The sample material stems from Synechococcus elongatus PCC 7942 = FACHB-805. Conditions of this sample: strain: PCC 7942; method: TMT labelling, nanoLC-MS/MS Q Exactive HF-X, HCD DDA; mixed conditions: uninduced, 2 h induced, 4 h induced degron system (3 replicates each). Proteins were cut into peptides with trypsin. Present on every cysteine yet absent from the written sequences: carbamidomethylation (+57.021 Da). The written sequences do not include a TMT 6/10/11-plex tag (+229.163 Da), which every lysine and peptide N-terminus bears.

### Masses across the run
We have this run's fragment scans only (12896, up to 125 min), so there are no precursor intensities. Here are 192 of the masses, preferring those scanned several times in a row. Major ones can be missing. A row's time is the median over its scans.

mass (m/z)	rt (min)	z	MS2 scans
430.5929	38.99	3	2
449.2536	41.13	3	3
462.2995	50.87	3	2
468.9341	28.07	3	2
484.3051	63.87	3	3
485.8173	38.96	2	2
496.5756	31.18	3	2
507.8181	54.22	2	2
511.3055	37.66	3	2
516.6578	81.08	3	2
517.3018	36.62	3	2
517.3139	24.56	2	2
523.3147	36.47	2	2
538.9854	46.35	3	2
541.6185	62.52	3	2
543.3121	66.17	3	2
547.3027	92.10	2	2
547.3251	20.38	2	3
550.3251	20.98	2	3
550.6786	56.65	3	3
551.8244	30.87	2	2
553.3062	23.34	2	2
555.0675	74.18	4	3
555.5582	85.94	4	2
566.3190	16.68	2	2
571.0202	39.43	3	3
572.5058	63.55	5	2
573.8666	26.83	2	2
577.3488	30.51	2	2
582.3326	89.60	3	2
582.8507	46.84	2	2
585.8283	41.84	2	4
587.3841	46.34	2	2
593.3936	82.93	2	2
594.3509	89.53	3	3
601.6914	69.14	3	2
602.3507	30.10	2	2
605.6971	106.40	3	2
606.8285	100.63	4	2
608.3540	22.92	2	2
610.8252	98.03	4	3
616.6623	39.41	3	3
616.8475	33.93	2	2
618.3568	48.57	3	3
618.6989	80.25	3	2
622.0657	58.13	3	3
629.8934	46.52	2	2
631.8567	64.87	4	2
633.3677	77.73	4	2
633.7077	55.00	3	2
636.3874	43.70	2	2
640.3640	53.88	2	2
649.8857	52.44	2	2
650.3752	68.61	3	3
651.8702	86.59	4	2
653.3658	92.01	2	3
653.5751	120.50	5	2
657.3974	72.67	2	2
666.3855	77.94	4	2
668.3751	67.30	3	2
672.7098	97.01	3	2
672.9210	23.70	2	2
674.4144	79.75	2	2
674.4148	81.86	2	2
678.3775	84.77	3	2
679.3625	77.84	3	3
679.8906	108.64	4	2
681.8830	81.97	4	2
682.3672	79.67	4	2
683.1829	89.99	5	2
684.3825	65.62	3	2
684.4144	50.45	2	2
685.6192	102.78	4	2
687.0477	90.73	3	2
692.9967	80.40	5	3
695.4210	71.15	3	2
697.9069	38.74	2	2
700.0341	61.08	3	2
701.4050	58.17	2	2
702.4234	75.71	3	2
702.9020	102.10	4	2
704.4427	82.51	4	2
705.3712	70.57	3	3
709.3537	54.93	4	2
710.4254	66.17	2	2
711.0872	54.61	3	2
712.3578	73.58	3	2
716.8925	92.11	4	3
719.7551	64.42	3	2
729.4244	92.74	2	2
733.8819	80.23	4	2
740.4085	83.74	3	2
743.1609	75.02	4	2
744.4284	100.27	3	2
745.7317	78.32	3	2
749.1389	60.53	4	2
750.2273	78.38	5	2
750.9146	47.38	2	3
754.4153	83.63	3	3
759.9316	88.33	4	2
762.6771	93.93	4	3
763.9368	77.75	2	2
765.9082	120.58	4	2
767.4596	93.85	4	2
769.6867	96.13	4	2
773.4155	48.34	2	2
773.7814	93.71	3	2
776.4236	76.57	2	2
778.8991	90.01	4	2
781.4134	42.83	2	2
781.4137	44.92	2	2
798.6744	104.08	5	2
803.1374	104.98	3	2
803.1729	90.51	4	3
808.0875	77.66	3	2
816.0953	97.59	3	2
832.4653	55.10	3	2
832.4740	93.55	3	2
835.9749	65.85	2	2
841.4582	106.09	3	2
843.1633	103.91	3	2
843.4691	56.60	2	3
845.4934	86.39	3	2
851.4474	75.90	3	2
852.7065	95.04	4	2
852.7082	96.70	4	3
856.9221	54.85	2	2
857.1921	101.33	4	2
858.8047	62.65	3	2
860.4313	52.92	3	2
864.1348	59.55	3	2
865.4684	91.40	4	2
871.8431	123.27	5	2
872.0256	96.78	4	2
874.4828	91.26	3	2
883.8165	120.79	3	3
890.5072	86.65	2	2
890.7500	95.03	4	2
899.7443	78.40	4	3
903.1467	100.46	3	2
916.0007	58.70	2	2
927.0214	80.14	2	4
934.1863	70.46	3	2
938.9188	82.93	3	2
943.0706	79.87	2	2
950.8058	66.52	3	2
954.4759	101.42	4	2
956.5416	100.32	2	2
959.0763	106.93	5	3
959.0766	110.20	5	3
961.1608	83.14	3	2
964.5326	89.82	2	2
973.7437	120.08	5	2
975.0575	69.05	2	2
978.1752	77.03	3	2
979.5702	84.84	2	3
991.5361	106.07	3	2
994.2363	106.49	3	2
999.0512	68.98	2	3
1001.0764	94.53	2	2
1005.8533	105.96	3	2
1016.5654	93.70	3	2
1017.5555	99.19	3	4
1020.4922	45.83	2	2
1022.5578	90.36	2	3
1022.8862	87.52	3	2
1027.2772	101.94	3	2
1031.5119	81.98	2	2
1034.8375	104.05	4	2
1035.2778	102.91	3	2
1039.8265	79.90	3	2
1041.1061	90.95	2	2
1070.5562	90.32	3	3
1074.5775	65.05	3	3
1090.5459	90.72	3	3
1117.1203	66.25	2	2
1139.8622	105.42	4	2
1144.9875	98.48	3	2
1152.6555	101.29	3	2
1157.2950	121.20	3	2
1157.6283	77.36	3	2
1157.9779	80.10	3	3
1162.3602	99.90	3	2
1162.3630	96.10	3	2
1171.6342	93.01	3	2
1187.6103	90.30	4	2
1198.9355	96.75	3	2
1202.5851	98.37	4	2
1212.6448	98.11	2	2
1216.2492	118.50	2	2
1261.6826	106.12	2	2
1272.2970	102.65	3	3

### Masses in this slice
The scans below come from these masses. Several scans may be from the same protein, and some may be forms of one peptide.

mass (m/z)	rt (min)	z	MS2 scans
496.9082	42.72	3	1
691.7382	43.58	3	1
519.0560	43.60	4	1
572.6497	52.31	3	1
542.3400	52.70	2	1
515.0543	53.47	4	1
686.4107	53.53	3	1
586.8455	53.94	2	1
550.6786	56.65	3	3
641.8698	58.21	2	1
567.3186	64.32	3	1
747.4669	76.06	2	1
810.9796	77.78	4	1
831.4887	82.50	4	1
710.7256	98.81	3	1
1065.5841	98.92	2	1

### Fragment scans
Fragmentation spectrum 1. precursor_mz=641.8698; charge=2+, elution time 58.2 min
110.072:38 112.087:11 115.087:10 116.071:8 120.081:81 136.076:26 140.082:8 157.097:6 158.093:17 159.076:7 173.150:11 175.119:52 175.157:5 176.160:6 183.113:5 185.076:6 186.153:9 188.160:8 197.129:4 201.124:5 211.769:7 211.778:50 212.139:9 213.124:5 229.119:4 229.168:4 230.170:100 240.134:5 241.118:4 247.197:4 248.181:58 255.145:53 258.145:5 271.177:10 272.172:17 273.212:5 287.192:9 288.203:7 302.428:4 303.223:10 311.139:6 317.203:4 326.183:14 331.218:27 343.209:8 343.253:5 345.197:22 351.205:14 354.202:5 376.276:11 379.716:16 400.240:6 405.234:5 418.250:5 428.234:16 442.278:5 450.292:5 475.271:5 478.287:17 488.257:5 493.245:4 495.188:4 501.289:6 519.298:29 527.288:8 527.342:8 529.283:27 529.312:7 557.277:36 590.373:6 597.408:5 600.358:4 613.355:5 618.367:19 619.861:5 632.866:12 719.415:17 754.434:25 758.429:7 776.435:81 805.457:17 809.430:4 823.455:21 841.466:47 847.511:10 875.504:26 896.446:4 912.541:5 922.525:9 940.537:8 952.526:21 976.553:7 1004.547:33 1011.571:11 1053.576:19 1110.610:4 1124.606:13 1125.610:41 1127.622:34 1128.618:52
Sequences that fit:
- TFYLSVAPR [99%]
Fragment matches: 112.087 [immonium R-NH3], 120.081 [immonium F], 136.076 [immonium Y], 158.093 [y1-NH3], 175.119 [y1], 230.170 [cleaved tag], 240.134 [internal-SVA-H2O], 255.145 [y2-NH3], 258.145 [internal-SVA], 272.172 [y2], 303.223 [a1], 326.183 [y3-NH3], 331.218 [b1], 343.209 [y3], 442.278 [y4], 450.292 [a2], 478.287 [b2], 529.312 [y5], 613.355 [a3], 632.866 [precursor-H2O++], 754.434 [b4], 805.457 [y7], 823.455 [b5-H2O], 841.466 [b5], 912.541 [a6], 922.525 [b6-H2O], 940.537 [b6], 952.526 [y8], 1011.571 [b7]

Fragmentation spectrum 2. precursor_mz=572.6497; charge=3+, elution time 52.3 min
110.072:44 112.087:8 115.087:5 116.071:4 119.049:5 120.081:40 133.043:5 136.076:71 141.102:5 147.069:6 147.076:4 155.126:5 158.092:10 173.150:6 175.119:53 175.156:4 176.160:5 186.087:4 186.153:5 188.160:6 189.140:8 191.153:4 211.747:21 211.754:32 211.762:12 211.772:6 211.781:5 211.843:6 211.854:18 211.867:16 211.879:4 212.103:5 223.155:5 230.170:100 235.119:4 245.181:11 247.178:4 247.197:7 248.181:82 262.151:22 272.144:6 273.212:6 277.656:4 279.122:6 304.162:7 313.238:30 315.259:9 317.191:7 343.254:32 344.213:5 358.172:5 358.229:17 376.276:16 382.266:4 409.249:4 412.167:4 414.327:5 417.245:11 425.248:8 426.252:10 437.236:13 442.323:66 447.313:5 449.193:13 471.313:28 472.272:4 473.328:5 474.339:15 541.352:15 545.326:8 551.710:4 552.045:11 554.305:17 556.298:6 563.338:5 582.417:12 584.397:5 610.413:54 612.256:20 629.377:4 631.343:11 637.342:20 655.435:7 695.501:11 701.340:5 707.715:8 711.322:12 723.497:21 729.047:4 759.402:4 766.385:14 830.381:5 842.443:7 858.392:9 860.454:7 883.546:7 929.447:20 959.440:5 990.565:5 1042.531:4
Sequences that fit:
- LVPAIYEM[Oxidation]HLER [99%]
Fragment matches: 110.072 [immonium H], 112.087 [immonium R-NH3], 136.076 [immonium Y], 158.092 [y1-NH3], 175.119 [y1], 230.170 [cleaved tag], 277.656 [y4++], 304.162 [y2], 315.259 [a1], 343.254 [b1], 414.327 [a2], 417.245 [y3], 442.323 [b2], 554.305 [y4], 582.417 [a4], 610.413 [b4], 637.342 [y5-CH4SO], 695.501 [a5], 701.340 [y5], 723.497 [b5], 766.385 [y6-CH4SO], 830.381 [y6], 929.447 [y7-CH4SO], 1042.531 [y8-CH4SO]

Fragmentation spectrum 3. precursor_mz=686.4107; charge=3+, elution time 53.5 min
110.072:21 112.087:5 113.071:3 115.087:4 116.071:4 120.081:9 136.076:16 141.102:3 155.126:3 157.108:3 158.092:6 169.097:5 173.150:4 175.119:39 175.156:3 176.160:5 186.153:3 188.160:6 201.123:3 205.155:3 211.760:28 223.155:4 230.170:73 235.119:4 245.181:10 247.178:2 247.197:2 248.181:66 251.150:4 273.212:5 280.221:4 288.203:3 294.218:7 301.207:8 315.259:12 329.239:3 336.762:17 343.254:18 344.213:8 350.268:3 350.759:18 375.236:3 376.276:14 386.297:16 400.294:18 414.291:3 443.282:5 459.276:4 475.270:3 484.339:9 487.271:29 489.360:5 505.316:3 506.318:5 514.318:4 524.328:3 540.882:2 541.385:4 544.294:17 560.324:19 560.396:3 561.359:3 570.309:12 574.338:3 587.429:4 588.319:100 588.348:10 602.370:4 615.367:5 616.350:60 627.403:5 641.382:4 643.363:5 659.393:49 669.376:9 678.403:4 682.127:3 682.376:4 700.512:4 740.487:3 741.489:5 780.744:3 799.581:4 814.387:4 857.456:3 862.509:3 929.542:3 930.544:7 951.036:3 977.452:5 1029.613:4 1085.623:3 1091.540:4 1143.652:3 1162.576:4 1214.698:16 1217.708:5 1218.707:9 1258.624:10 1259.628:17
Sequences that fit:
- KLVPAIYEMHLER [90%]
Fragment matches: 110.072 [immonium H], 112.087 [immonium R-NH3], 136.076 [immonium Y], 157.108 [y1-H2O], 158.092 [y1-NH3], 175.119 [y1], 230.170 [cleaved tag], 294.218 [b1++], 350.759 [b2++], 400.294 [b3++], 484.339 [b5++], 540.882 [b6++], 587.429 [b1], 700.512 [b2], 799.581 [b3], 814.387 [y6], 977.452 [y7], 1258.624 [y10]

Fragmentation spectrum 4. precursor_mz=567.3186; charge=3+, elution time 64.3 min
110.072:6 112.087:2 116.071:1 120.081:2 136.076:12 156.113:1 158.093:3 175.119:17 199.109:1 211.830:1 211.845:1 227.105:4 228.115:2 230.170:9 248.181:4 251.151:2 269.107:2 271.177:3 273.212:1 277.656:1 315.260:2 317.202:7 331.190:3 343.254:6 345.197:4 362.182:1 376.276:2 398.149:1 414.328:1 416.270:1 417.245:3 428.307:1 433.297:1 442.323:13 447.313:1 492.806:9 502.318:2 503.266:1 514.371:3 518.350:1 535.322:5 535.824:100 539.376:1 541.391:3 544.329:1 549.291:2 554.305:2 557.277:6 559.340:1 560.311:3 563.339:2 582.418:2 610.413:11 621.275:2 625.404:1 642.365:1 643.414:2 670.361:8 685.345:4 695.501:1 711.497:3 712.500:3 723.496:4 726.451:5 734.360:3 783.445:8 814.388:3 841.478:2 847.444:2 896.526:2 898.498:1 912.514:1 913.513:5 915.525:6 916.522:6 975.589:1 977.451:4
Against scan 2, the neutral mass is about 15.99 Da lighter. The peaks in common include that scan's b1, b2, b4, b5, y1, y3, y4 and y4++. Moved by the same mass: that scan's y5 to 685.345, y6 to 814.388.
Sequences that fit:
- LVPAIYEMHLER [99%]
Fragment matches: 110.072 [immonium H], 112.087 [immonium R-NH3], 136.076 [immonium Y], 158.093 [y1-NH3], 175.119 [y1], 230.170 [cleaved tag], 277.656 [y4++], 315.260 [a1], 343.254 [b1], 398.149 [internal-EMH], 414.328 [a2], 417.245 [y3], 442.323 [b2], 539.376 [b3], 554.305 [y4], 582.418 [a4], 610.413 [b4], 685.345 [y5], 695.501 [a5], 723.496 [b5], 814.388 [y6], 977.451 [y7]
Likely interfering peptide: DM[Oxidation]EIILR/2 at m/z 567.82, with 514.371 [y4], 621.275 [b3], 643.414 [y5], 734.360 [b4], 847.444 [b5]

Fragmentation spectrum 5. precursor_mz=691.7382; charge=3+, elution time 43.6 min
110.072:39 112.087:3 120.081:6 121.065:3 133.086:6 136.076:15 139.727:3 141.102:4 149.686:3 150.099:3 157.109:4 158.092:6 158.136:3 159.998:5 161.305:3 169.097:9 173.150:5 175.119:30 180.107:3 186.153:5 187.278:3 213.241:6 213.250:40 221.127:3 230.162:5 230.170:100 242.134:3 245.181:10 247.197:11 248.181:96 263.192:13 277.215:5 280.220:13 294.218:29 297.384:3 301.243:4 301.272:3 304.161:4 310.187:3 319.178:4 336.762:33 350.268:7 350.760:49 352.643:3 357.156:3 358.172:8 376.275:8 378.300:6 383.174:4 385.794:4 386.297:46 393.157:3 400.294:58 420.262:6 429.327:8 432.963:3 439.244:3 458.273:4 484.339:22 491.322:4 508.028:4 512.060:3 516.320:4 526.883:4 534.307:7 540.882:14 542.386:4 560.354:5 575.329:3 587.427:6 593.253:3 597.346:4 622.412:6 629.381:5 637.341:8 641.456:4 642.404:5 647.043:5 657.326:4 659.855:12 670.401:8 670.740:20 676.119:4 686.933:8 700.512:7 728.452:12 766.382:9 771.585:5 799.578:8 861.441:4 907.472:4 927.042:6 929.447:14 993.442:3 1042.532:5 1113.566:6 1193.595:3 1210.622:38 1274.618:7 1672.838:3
Against scan 3, the neutral mass is about 15.98 Da heavier. Recurring here: that scan's b1++, b2, b2++, b3, b3++, b5++, b6++ and y1. Shifted by that mass: scan 3's y7 to 993.442, y10 to 1274.618.
Sequences that fit:
- KLVPAIYEM[Oxidation]HLER [99%]
Fragment matches: 110.072 [immonium H], 112.087 [immonium R-NH3], 136.076 [immonium Y], 157.109 [y1-H2O], 158.092 [y1-NH3], 175.119 [y1], 230.170 [cleaved tag], 294.218 [b1++], 304.161 [y2], 350.760 [b2++], 400.294 [b3++], 484.339 [b5++], 540.882 [b6++], 587.427 [b1], 622.412 [b7++], 637.341 [y5-CH4SO], 670.401 [precursor-CH4SO+++], 686.933 [b8++], 700.512 [b2], 766.382 [y6-CH4SO], 771.585 [a3], 799.578 [b3], 929.447 [y7-CH4SO], 993.442 [y7], 1042.532 [y8-CH4SO], 1113.566 [y9-CH4SO], 1210.622 [y10-CH4SO], 1274.618 [y10]

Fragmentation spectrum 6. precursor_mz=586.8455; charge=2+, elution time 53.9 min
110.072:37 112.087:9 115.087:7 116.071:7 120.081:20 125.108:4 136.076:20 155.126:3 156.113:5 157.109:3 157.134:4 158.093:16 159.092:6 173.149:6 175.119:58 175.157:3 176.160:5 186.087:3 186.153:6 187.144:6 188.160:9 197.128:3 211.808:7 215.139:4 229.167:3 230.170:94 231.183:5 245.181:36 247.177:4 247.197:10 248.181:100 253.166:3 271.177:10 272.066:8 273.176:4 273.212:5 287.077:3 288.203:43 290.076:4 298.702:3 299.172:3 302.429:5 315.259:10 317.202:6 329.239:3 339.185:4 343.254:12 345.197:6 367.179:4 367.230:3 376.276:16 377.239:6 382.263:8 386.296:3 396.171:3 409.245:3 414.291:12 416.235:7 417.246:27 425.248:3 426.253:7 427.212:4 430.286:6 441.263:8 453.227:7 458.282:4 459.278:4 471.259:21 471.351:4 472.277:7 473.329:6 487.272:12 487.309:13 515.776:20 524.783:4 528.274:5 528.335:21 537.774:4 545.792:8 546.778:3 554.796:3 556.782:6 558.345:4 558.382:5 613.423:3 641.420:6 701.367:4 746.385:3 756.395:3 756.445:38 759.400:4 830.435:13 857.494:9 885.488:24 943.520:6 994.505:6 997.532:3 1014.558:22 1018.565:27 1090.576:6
Sequences that fit:
- LANLDELR [99%]
Fragment matches: 112.087 [immonium R-NH3], 157.109 [y1-H2O], 158.093 [y1-NH3], 175.119 [y1], 230.170 [cleaved tag], 271.177 [y2-NH3], 288.203 [y2], 299.172 [internal-ANL], 315.259 [a1], 343.254 [b1], 386.296 [a2], 414.291 [b2], 417.246 [y3], 528.335 [b3], 613.423 [a4], 641.420 [b4], 756.445 [b5], 759.400 [y6], 830.435 [y7], 857.494 [a6], 885.488 [b6]

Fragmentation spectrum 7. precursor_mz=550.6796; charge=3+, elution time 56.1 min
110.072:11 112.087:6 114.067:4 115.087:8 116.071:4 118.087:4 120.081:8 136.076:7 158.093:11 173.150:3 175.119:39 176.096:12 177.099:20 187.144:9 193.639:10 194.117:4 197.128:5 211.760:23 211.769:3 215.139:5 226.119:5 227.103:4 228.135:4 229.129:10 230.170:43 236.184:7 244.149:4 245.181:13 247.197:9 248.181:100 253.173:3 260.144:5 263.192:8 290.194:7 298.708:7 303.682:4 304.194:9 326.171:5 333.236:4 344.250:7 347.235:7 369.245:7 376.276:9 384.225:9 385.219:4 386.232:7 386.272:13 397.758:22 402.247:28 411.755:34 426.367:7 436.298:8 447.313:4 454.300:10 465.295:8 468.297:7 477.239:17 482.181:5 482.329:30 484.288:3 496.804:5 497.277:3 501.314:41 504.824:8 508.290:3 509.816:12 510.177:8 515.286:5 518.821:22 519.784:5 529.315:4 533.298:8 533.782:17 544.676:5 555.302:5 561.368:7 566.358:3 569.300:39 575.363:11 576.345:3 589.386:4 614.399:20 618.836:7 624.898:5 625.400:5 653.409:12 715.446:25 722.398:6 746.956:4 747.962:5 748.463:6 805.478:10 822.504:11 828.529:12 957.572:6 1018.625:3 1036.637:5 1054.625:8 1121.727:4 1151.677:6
Sequences that fit:
- RLPPELTIVGVAR [99%]
Fragment matches: 112.087 [immonium R-NH3], 158.093 [y1-NH3], 175.119 [y1], 187.144 [internal-LT-CO], 193.639 [b1++], 197.128 [internal-LT-H2O], 215.139 [internal-LT], 227.103 [internal-PE], 228.135 [internal-GVA], 229.129 [y2-NH3], 230.170 [cleaved tag], 290.194 [b3-NH3++], 298.708 [b3++], 347.235 [b4++], 385.219 [y4-NH3], 386.272 [b1], 402.247 [y4], 411.755 [b5++], 468.297 [b6++], 482.329 [b2-NH3], 484.288 [y5-NH3], 501.314 [y5], 509.816 [b7-H2O++], 518.821 [b7++], 544.676 [precursor-H2O+++], 566.358 [b8-H2O++], 575.363 [b8++], 576.345 [y11++], 614.399 [y6], 624.898 [b9++], 625.400 [b9++ 13C], 653.409 [b10++], 715.446 [y7], 805.478 [b5-NH3], 822.504 [b5], 828.529 [y8], 957.572 [y9], 1018.625 [b7-H2O], 1036.637 [b7], 1054.625 [y10], 1151.677 [y11]

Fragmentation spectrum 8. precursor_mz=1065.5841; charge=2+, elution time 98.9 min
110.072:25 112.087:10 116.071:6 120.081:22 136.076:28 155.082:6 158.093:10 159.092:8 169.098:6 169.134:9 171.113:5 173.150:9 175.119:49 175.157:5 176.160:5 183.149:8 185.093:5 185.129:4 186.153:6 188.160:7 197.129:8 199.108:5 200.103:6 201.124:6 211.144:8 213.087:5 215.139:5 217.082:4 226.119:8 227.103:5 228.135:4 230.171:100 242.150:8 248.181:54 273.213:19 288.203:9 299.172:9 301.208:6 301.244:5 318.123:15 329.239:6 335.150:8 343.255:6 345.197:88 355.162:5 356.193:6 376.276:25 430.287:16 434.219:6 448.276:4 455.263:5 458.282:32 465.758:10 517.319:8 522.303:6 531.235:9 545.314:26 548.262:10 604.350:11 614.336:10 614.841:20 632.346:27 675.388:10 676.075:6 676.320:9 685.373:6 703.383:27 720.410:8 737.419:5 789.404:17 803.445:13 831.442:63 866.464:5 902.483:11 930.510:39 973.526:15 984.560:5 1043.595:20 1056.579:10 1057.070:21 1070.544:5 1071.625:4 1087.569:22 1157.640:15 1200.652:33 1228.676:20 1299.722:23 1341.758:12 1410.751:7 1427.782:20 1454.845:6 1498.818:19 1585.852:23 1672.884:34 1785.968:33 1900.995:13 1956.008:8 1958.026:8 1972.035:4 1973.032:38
Sequences that fit:
- DLSSAQVLNAILQNVCR [99%]
Fragment matches: 112.087 [immonium R-NH3], 158.093 [y1-NH3], 175.119 [y1], 185.129 [internal-AI], 200.103 [internal-AQ], 201.124 [internal-LS], 228.135 [internal-QV], 230.171 [cleaved tag], 242.150 [internal-LQ], 299.172 [internal-AQV], 318.123 [y2-NH3], 335.150 [y2], 345.197 [b1], 356.193 [internal-LQN], 430.287 [a2], 434.219 [y3], 455.263 [internal-QVLN], 458.282 [b2], 517.319 [a3], 531.235 [y4-NH3], 545.314 [b3], 548.262 [y4], 604.350 [a4], 614.336 [b4-H2O], 632.346 [b4], 675.388 [a5], 676.320 [y5], 685.373 [b5-H2O], 703.383 [b5], 789.404 [y6], 803.445 [a6], 831.442 [b6], 902.483 [y7], 930.510 [b7], 973.526 [y8], 1043.595 [b8], 1056.579 [precursor-H2O++], 1057.070 [precursor-NH3++], 1070.544 [y9-NH3], 1087.569 [y9], 1157.640 [b9], 1200.652 [y10], 1228.676 [b10], 1299.722 [y11], 1341.758 [b11], 1410.751 [y12-NH3], 1427.782 [y12], 1454.845 [b12], 1498.818 [y13], 1585.852 [y14], 1672.884 [y15], 1785.968 [y16]

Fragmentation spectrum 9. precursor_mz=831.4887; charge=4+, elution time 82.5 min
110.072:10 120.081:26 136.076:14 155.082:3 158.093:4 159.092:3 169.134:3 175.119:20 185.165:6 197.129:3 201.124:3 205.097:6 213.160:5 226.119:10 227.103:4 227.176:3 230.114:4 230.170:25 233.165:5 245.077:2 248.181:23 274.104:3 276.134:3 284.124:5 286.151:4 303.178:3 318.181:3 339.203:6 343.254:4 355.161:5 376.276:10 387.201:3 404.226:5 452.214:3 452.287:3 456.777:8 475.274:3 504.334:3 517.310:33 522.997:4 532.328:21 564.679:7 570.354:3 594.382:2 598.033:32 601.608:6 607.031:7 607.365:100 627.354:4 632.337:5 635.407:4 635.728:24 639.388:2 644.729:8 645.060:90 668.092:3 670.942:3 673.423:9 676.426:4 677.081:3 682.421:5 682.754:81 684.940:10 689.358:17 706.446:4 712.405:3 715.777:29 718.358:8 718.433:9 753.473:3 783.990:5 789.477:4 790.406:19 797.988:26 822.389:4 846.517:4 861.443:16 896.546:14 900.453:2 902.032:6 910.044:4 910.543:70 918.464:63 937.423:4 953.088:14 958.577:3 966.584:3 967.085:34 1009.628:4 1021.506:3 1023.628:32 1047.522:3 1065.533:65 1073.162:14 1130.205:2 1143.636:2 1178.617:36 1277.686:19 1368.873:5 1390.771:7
Sequences that fit:
- IGLRQDKVPEPQILVIFGATGDLTQR [99%]
Fragment matches: 120.081 [immonium F], 158.093 [y1-NH3], 169.134 [internal-VP-CO], 175.119 [y1], 185.165 [internal-LV-CO], 197.129 [internal-VP], 205.097 [internal-FG], 213.160 [internal-LV], 226.119 [internal-PQ], 227.103 [internal-PE], 227.176 [internal-IL], 230.114 [internal-TQ], 230.170 [cleaved tag], 274.104 [internal-TGD], 276.134 [internal-FGA], 286.151 [y2-NH3], 303.178 [y2], 318.181 [internal-IFG], 339.203 [internal-PQI], 343.254 [b1], 355.161 [internal-EPQ], 387.201 [y3-NH3], 404.226 [y3], 452.214 [internal-PEPQ], 452.287 [internal-PQIL], 456.777 [b6++], 517.310 [y4], 532.328 [b10+++], 564.679 [b11+++], 607.365 [b12+++], 632.337 [y5], 635.407 [b7++], 645.060 [b13+++], 676.426 [b8-NH3++], 682.754 [b14+++], 684.940 [b8++], 689.358 [y6], 715.777 [b15+++], 753.473 [b16+++], 789.477 [b10-NH3++], 790.406 [y7], 797.988 [b10++], 846.517 [b11++], 861.443 [y8], 900.453 [y9-H2O], 902.032 [b12-NH3++], 910.543 [b12++], 918.464 [y9], 958.577 [b13-NH3++], 967.085 [b13++], 1023.628 [b14++], 1047.522 [y10-H2O], 1065.533 [y10], 1073.162 [b15++], 1178.617 [y11], 1277.686 [y12], 1368.873 [b8], 1390.771 [y13]

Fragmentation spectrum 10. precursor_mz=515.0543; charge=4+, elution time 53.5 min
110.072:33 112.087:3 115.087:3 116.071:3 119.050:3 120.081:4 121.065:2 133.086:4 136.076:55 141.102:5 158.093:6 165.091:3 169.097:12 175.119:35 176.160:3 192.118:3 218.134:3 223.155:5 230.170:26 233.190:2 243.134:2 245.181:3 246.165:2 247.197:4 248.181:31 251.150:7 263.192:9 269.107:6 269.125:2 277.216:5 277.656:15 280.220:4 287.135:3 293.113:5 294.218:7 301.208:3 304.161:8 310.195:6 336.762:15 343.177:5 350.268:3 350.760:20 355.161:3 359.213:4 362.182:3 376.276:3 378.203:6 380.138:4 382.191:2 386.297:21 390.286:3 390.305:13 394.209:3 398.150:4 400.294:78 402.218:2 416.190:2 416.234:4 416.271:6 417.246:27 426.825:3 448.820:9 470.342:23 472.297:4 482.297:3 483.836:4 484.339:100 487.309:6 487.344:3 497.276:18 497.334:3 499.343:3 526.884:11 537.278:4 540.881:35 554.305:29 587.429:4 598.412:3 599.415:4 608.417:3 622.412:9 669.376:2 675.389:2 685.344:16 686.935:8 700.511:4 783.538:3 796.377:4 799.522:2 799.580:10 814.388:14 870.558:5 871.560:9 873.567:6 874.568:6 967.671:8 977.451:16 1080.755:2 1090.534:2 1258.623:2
The same neutral mass as scan 3, in a different charge state and at about the same time. The peaks in common include scan 3's b3, b3++, b5++, b6++, y1, y6, y7 and y10.
Sequences that fit:
- KLVPAIYEMHLER [99%]
Fragment matches: 110.072 [immonium H], 112.087 [immonium R-NH3], 136.076 [immonium Y], 141.102 [internal-PA-CO], 158.093 [y1-NH3], 169.097 [internal-PA], 175.119 [y1], 223.155 [internal-HL-CO], 230.170 [cleaved tag], 243.134 [internal-LE], 251.150 [internal-HL], 269.107 [internal-MH], 277.656 [y4++], 287.135 [y2-NH3], 293.113 [internal-YE], 294.218 [b1++], 304.161 [y2], 343.177 [y5++], 350.760 [b2++], 380.138 [internal-EMH-H2O], 382.191 [internal-MHL], 398.150 [internal-EMH], 400.294 [b3++], 417.246 [y3], 448.820 [b4++], 484.339 [b5++], 537.278 [y4-NH3], 540.881 [b6++], 554.305 [y4], 587.429 [b1], 622.412 [b7++], 685.344 [y5], 686.935 [b8++], 700.511 [b2], 796.377 [y6-H2O], 799.580 [b3], 814.388 [y6], 967.671 [b5], 977.451 [y7], 1080.755 [b6], 1090.534 [y8], 1258.623 [y10]

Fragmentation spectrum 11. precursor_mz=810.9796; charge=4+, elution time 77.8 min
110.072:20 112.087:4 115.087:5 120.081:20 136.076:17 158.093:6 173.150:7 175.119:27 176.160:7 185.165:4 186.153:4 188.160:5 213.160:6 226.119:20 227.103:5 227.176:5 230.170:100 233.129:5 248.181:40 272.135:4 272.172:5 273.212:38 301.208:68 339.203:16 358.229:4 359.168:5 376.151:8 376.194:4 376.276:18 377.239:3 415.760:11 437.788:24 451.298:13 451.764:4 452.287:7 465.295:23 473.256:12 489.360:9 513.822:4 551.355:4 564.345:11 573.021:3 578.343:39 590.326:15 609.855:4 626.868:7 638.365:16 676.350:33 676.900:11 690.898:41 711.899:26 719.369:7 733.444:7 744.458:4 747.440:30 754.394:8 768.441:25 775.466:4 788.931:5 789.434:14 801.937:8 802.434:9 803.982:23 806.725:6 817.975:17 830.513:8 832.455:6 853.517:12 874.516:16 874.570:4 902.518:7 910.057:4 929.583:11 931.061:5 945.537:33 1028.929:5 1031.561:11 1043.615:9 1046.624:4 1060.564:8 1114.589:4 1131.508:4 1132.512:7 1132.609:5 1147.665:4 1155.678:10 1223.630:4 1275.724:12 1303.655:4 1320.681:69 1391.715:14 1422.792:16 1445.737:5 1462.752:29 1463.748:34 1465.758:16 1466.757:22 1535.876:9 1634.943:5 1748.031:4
Sequences that fit:
- QDKVPEPQILVIFGATGDLTQRK [99%]
Fragment matches: 112.087 [immonium R-NH3], 120.081 [immonium F], 230.170 [cleaved tag], 339.203 [internal-PQI], 358.229 [b1], 376.276 [y1], 415.760 [b3++], 437.788 [y5++], 452.287 [internal-PQIL], 465.295 [b4++], 473.256 [b2], 513.822 [b5++], 551.355 [internal-PQILV], 578.343 [b6++], 609.855 [y9++], 626.868 [b7++], 638.365 [y10++], 690.898 [b8++], 711.899 [y11++], 744.458 [y4-NH3], 747.440 [b9++], 768.441 [y12++], 803.982 [b10++], 806.725 [precursor-NH3++++], 817.975 [y13++], 830.513 [b3], 853.517 [b11++], 874.516 [y14++], 874.570 [y5], 910.057 [b12++], 929.583 [b4], 931.061 [y15++], 1043.615 [y17++], 1046.624 [y7], 1147.665 [y8], 1155.678 [b6], 1275.724 [y10], 1422.792 [y11], 1535.876 [y12], 1634.943 [y13], 1748.031 [y14]
Likely interfering peptide: APYDLLETISNR/2 at m/z 810.94, with 175.119 [y1], 376.194 [y3], 590.326 [y5], 676.350 [b4], 719.369 [y6], 789.434 [b5], 832.455 [y7], 902.518 [b6], 945.537 [y8], 1031.561 [b7], 1060.564 [y9], 1132.609 [b8], 1223.630 [y10], 1320.681 [y11]

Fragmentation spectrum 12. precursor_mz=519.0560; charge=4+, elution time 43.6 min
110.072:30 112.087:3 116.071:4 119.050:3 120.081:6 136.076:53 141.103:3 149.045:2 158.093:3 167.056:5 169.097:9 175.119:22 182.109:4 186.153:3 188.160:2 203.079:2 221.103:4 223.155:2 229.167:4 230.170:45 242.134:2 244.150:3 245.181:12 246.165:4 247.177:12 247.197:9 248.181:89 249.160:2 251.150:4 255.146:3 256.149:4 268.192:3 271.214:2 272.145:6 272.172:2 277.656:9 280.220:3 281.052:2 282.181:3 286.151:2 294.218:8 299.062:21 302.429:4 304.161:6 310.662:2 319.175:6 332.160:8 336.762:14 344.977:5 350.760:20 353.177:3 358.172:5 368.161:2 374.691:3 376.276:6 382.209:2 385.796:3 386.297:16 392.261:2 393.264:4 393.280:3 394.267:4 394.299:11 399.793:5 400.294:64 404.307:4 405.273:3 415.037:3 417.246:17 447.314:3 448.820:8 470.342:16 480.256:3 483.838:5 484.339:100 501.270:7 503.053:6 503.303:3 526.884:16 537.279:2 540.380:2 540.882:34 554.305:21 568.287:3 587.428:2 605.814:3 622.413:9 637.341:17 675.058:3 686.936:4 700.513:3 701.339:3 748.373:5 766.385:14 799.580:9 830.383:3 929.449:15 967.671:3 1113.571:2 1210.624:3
The same neutral mass as scan 5, in a different charge state and at about the same time. The peaks in common include scan 5's b3, b3++, b5++, b6++, b7++, b8++, y1 and y2.
Sequences that fit:
- KLVPAIYEM[Oxidation]HLER [99%]
Fragment matches: 110.072 [immonium H], 112.087 [immonium R-NH3], 136.076 [immonium Y], 141.103 [internal-PA-CO], 158.093 [y1-NH3], 169.097 [internal-PA], 175.119 [y1], 223.155 [internal-HL-CO], 230.170 [cleaved tag], 251.150 [internal-HL], 277.656 [y4++], 282.181 [internal-PAI], 286.151 [y2-H2O], 294.218 [b1++], 304.161 [y2], 350.760 [b2++], 400.294 [b3++], 417.246 [y3], 448.820 [b4++], 484.339 [b5++], 503.053 [precursor-CH4SO++++], 503.303 [precursor-CH4SO++++ 13C], 537.279 [y4-NH3], 540.882 [b6++], 554.305 [y4], 587.428 [b1], 622.413 [b7++], 637.341 [y5-CH4SO], 686.936 [b8++], 700.513 [b2], 701.339 [y5], 766.385 [y6-CH4SO], 799.580 [b3], 830.383 [y6], 929.449 [y7-CH4SO], 967.671 [b5], 1113.571 [y9-CH4SO], 1210.624 [y10-CH4SO]

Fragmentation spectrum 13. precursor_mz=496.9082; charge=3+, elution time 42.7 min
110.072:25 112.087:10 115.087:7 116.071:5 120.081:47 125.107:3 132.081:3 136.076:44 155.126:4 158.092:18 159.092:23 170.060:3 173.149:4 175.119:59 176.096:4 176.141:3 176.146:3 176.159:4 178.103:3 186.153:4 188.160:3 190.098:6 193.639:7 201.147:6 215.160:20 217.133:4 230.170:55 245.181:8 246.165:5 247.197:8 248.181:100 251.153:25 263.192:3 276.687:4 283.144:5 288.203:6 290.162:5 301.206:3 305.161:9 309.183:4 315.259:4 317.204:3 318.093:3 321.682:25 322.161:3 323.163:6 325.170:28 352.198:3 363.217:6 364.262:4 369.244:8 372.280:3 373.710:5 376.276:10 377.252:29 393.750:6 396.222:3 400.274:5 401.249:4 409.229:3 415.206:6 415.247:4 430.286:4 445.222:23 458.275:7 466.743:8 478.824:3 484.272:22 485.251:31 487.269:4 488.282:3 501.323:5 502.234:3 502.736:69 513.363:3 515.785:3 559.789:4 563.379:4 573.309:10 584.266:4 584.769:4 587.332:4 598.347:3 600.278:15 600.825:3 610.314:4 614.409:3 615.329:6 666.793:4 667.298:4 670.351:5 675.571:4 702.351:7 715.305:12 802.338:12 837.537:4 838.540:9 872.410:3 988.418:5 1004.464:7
Sequences that fit:
- RDWSDDYFR [99%]
Fragment matches: 112.087 [immonium R-NH3], 120.081 [immonium F], 136.076 [immonium Y], 158.092 [y1-NH3], 159.092 [immonium W], 175.119 [y1], 193.639 [b1++], 230.170 [cleaved tag], 251.153 [b2++], 305.161 [y2-NH3], 318.093 [internal-SDD], 445.222 [b5++], 484.272 [b2-NH3], 485.251 [y3], 502.736 [b6++], 584.266 [b7++], 584.769 [b7++ 13C], 600.278 [y4], 670.351 [b3-NH3], 715.305 [y5], 802.338 [y6], 872.410 [b5-NH3], 988.418 [y7], 1004.464 [b6]

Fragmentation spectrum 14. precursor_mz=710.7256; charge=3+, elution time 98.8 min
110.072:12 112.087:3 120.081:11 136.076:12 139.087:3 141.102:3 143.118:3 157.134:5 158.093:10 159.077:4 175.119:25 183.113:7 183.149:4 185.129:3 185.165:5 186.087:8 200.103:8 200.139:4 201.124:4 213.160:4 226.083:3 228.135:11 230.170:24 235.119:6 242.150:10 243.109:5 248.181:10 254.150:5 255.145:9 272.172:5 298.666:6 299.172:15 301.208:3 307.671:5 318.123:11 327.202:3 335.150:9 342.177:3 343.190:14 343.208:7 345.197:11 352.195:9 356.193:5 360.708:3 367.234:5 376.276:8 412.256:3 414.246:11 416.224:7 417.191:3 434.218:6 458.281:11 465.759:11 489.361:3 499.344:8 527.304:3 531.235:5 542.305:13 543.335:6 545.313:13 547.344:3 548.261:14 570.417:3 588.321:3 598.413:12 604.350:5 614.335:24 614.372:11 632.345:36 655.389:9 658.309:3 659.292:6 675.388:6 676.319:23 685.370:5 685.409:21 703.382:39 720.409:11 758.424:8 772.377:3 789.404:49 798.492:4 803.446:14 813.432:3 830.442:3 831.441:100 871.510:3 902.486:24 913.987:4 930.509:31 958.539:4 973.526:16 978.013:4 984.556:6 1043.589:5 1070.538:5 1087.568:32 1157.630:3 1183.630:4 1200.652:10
The same neutral mass as scan 8, at another charge and at about the same time. Shared peaks include scan 8's y3, y4, y5, y6, y7, y8, y9 and y10.
Sequences that fit:
- DLSSAQVLNAILQNVCR [99%]
Fragment matches: 112.087 [immonium R-NH3], 157.134 [internal-AI-CO], 158.093 [y1-NH3], 159.077 [internal-SA], 175.119 [y1], 183.113 [internal-LS-H2O], 185.129 [internal-AI], 185.165 [internal-VL-CO], 186.087 [internal-NA], 200.103 [internal-AQ], 200.139 [internal-QV-CO], 201.124 [internal-LS], 213.160 [internal-VL], 228.135 [internal-QV], 230.170 [cleaved tag], 242.150 [internal-LQ], 243.109 [internal-QN], 299.172 [internal-AQV], 318.123 [y2-NH3], 327.202 [internal-VLN], 335.150 [y2], 342.177 [internal-QNV], 345.197 [b1], 356.193 [internal-LQN], 412.256 [internal-AQVL], 417.191 [y3-NH3], 434.218 [y3], 458.281 [b2], 527.304 [b3-H2O], 531.235 [y4-NH3], 545.313 [b3], 548.261 [y4], 604.350 [a4], 614.335 [b4-H2O], 632.345 [b4], 659.292 [y5-NH3], 675.388 [a5], 676.319 [y5], 685.370 [b5-H2O], 703.382 [b5], 772.377 [y6-NH3], 789.404 [y6], 803.446 [a6], 813.432 [b6-H2O], 831.441 [b6], 902.486 [y7], 930.509 [b7], 973.526 [y8], 1043.589 [b8], 1070.538 [y9-NH3], 1087.568 [y9], 1157.630 [b9], 1183.630 [y10-NH3], 1200.652 [y10]

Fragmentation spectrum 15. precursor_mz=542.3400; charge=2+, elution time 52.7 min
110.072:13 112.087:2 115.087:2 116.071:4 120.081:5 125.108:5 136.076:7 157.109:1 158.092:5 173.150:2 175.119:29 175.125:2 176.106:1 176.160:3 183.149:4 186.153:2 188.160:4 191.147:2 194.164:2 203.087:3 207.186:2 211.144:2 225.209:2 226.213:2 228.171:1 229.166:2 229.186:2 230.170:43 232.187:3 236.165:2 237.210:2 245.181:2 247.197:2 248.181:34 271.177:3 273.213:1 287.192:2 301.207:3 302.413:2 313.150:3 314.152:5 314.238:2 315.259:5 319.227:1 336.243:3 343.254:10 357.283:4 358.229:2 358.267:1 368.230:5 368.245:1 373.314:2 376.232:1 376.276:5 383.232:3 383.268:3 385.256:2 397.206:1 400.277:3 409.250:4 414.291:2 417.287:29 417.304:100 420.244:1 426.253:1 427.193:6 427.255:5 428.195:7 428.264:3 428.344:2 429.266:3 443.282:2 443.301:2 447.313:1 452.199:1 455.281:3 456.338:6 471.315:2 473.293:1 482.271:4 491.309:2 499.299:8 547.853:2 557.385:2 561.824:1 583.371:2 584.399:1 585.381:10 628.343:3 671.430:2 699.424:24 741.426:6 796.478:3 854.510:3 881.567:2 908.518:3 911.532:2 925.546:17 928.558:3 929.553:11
Sequences that fit:
- LLENPLR [99%]
Fragment matches: 112.087 [immonium R-NH3], 157.109 [y1-H2O], 158.092 [y1-NH3], 175.119 [y1], 230.170 [cleaved tag], 271.177 [y2-NH3], 315.259 [a1], 343.254 [b1], 368.230 [y3-NH3], 385.256 [y3], 428.344 [a2], 456.338 [b2], 482.271 [y4-NH3], 499.299 [y4], 557.385 [a3], 585.381 [b3], 628.343 [y5], 671.430 [a4], 699.424 [b4], 741.426 [y6], 796.478 [b5]

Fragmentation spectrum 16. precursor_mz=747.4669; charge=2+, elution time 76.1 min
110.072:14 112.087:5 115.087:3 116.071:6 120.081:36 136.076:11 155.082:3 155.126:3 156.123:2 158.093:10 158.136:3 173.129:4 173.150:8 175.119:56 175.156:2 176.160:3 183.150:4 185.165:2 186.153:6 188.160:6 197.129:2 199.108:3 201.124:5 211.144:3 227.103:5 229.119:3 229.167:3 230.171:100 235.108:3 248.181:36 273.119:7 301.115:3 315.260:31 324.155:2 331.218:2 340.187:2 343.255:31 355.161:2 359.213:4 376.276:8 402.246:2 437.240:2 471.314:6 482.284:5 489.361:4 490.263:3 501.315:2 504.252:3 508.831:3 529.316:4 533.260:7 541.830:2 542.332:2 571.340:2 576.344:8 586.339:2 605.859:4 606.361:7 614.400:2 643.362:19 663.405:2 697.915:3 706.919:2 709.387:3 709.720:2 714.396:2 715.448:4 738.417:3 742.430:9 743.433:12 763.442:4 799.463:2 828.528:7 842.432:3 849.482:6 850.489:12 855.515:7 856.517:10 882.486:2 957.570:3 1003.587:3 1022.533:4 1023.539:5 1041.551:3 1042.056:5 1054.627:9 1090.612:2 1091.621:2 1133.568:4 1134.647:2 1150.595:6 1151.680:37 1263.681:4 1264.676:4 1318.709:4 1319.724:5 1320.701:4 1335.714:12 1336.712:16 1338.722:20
Compared with scan 7, the neutral mass is about 156.10 Da lighter. Shared peaks include scan 7's y5, y6, y7, y8, y9, y10, y11 and y11++.
Sequences that fit:
- LPPELTIVGVAR [99%]
Fragment matches: 112.087 [immonium R-NH3], 158.093 [y1-NH3], 175.119 [y1], 230.171 [cleaved tag], 315.260 [a1], 324.155 [internal-PPE], 340.187 [internal-PEL], 343.255 [b1], 402.246 [y4], 437.240 [internal-PPEL], 501.315 [y5], 576.344 [y11++], 614.400 [y6], 715.448 [y7], 828.528 [y8], 957.570 [y9], 1054.627 [y10], 1134.647 [y11-NH3], 1151.680 [y11]
Likely interfering peptide: LQGDVLFSLDR/2 at m/z 746.42, with 471.314 [b2], 490.263 [y4], 643.362 [b4], 742.430 [b5], 849.482 [y7], 855.515 [b6]

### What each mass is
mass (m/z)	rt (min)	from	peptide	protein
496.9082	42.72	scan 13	RDWSDDYFR	zwf
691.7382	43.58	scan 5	KLVPAIYEM[Oxidation]HLER	zwf
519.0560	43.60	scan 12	KLVPAIYEM[Oxidation]HLER	zwf
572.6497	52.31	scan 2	LVPAIYEM[Oxidation]HLER	zwf
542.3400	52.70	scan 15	LLENPLR	zwf
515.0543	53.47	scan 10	KLVPAIYEMHLER	zwf
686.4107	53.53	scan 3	KLVPAIYEMHLER	zwf
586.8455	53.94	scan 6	LANLDELR	zwf
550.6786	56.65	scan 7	RLPPELTIVGVAR	zwf
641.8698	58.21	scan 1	TFYLSVAPR	zwf
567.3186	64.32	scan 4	LVPAIYEMHLER	zwf
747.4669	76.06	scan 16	LPPELTIVGVAR	zwf
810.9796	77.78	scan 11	QDKVPEPQILVIFGATGDLTQRK	zwf
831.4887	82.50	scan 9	IGLRQDKVPEPQILVIFGATGDLTQR	zwf
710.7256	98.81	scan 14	DLSSAQVLNAILQNVCR	zwf
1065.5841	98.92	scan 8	DLSSAQVLNAILQNVCR	zwf

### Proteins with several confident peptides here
- Scans 1, 2, 3, 4, 5, 6, 7, 8, 9, 10, 11, 12, 13, 14, 15 and 16: 11 peptides of Glucose-6-phosphate 1-dehydrogenase (zwf, P29686). These scans cover residues 5-72, 119-126, 133-141 and 173-189 of its 511 residues.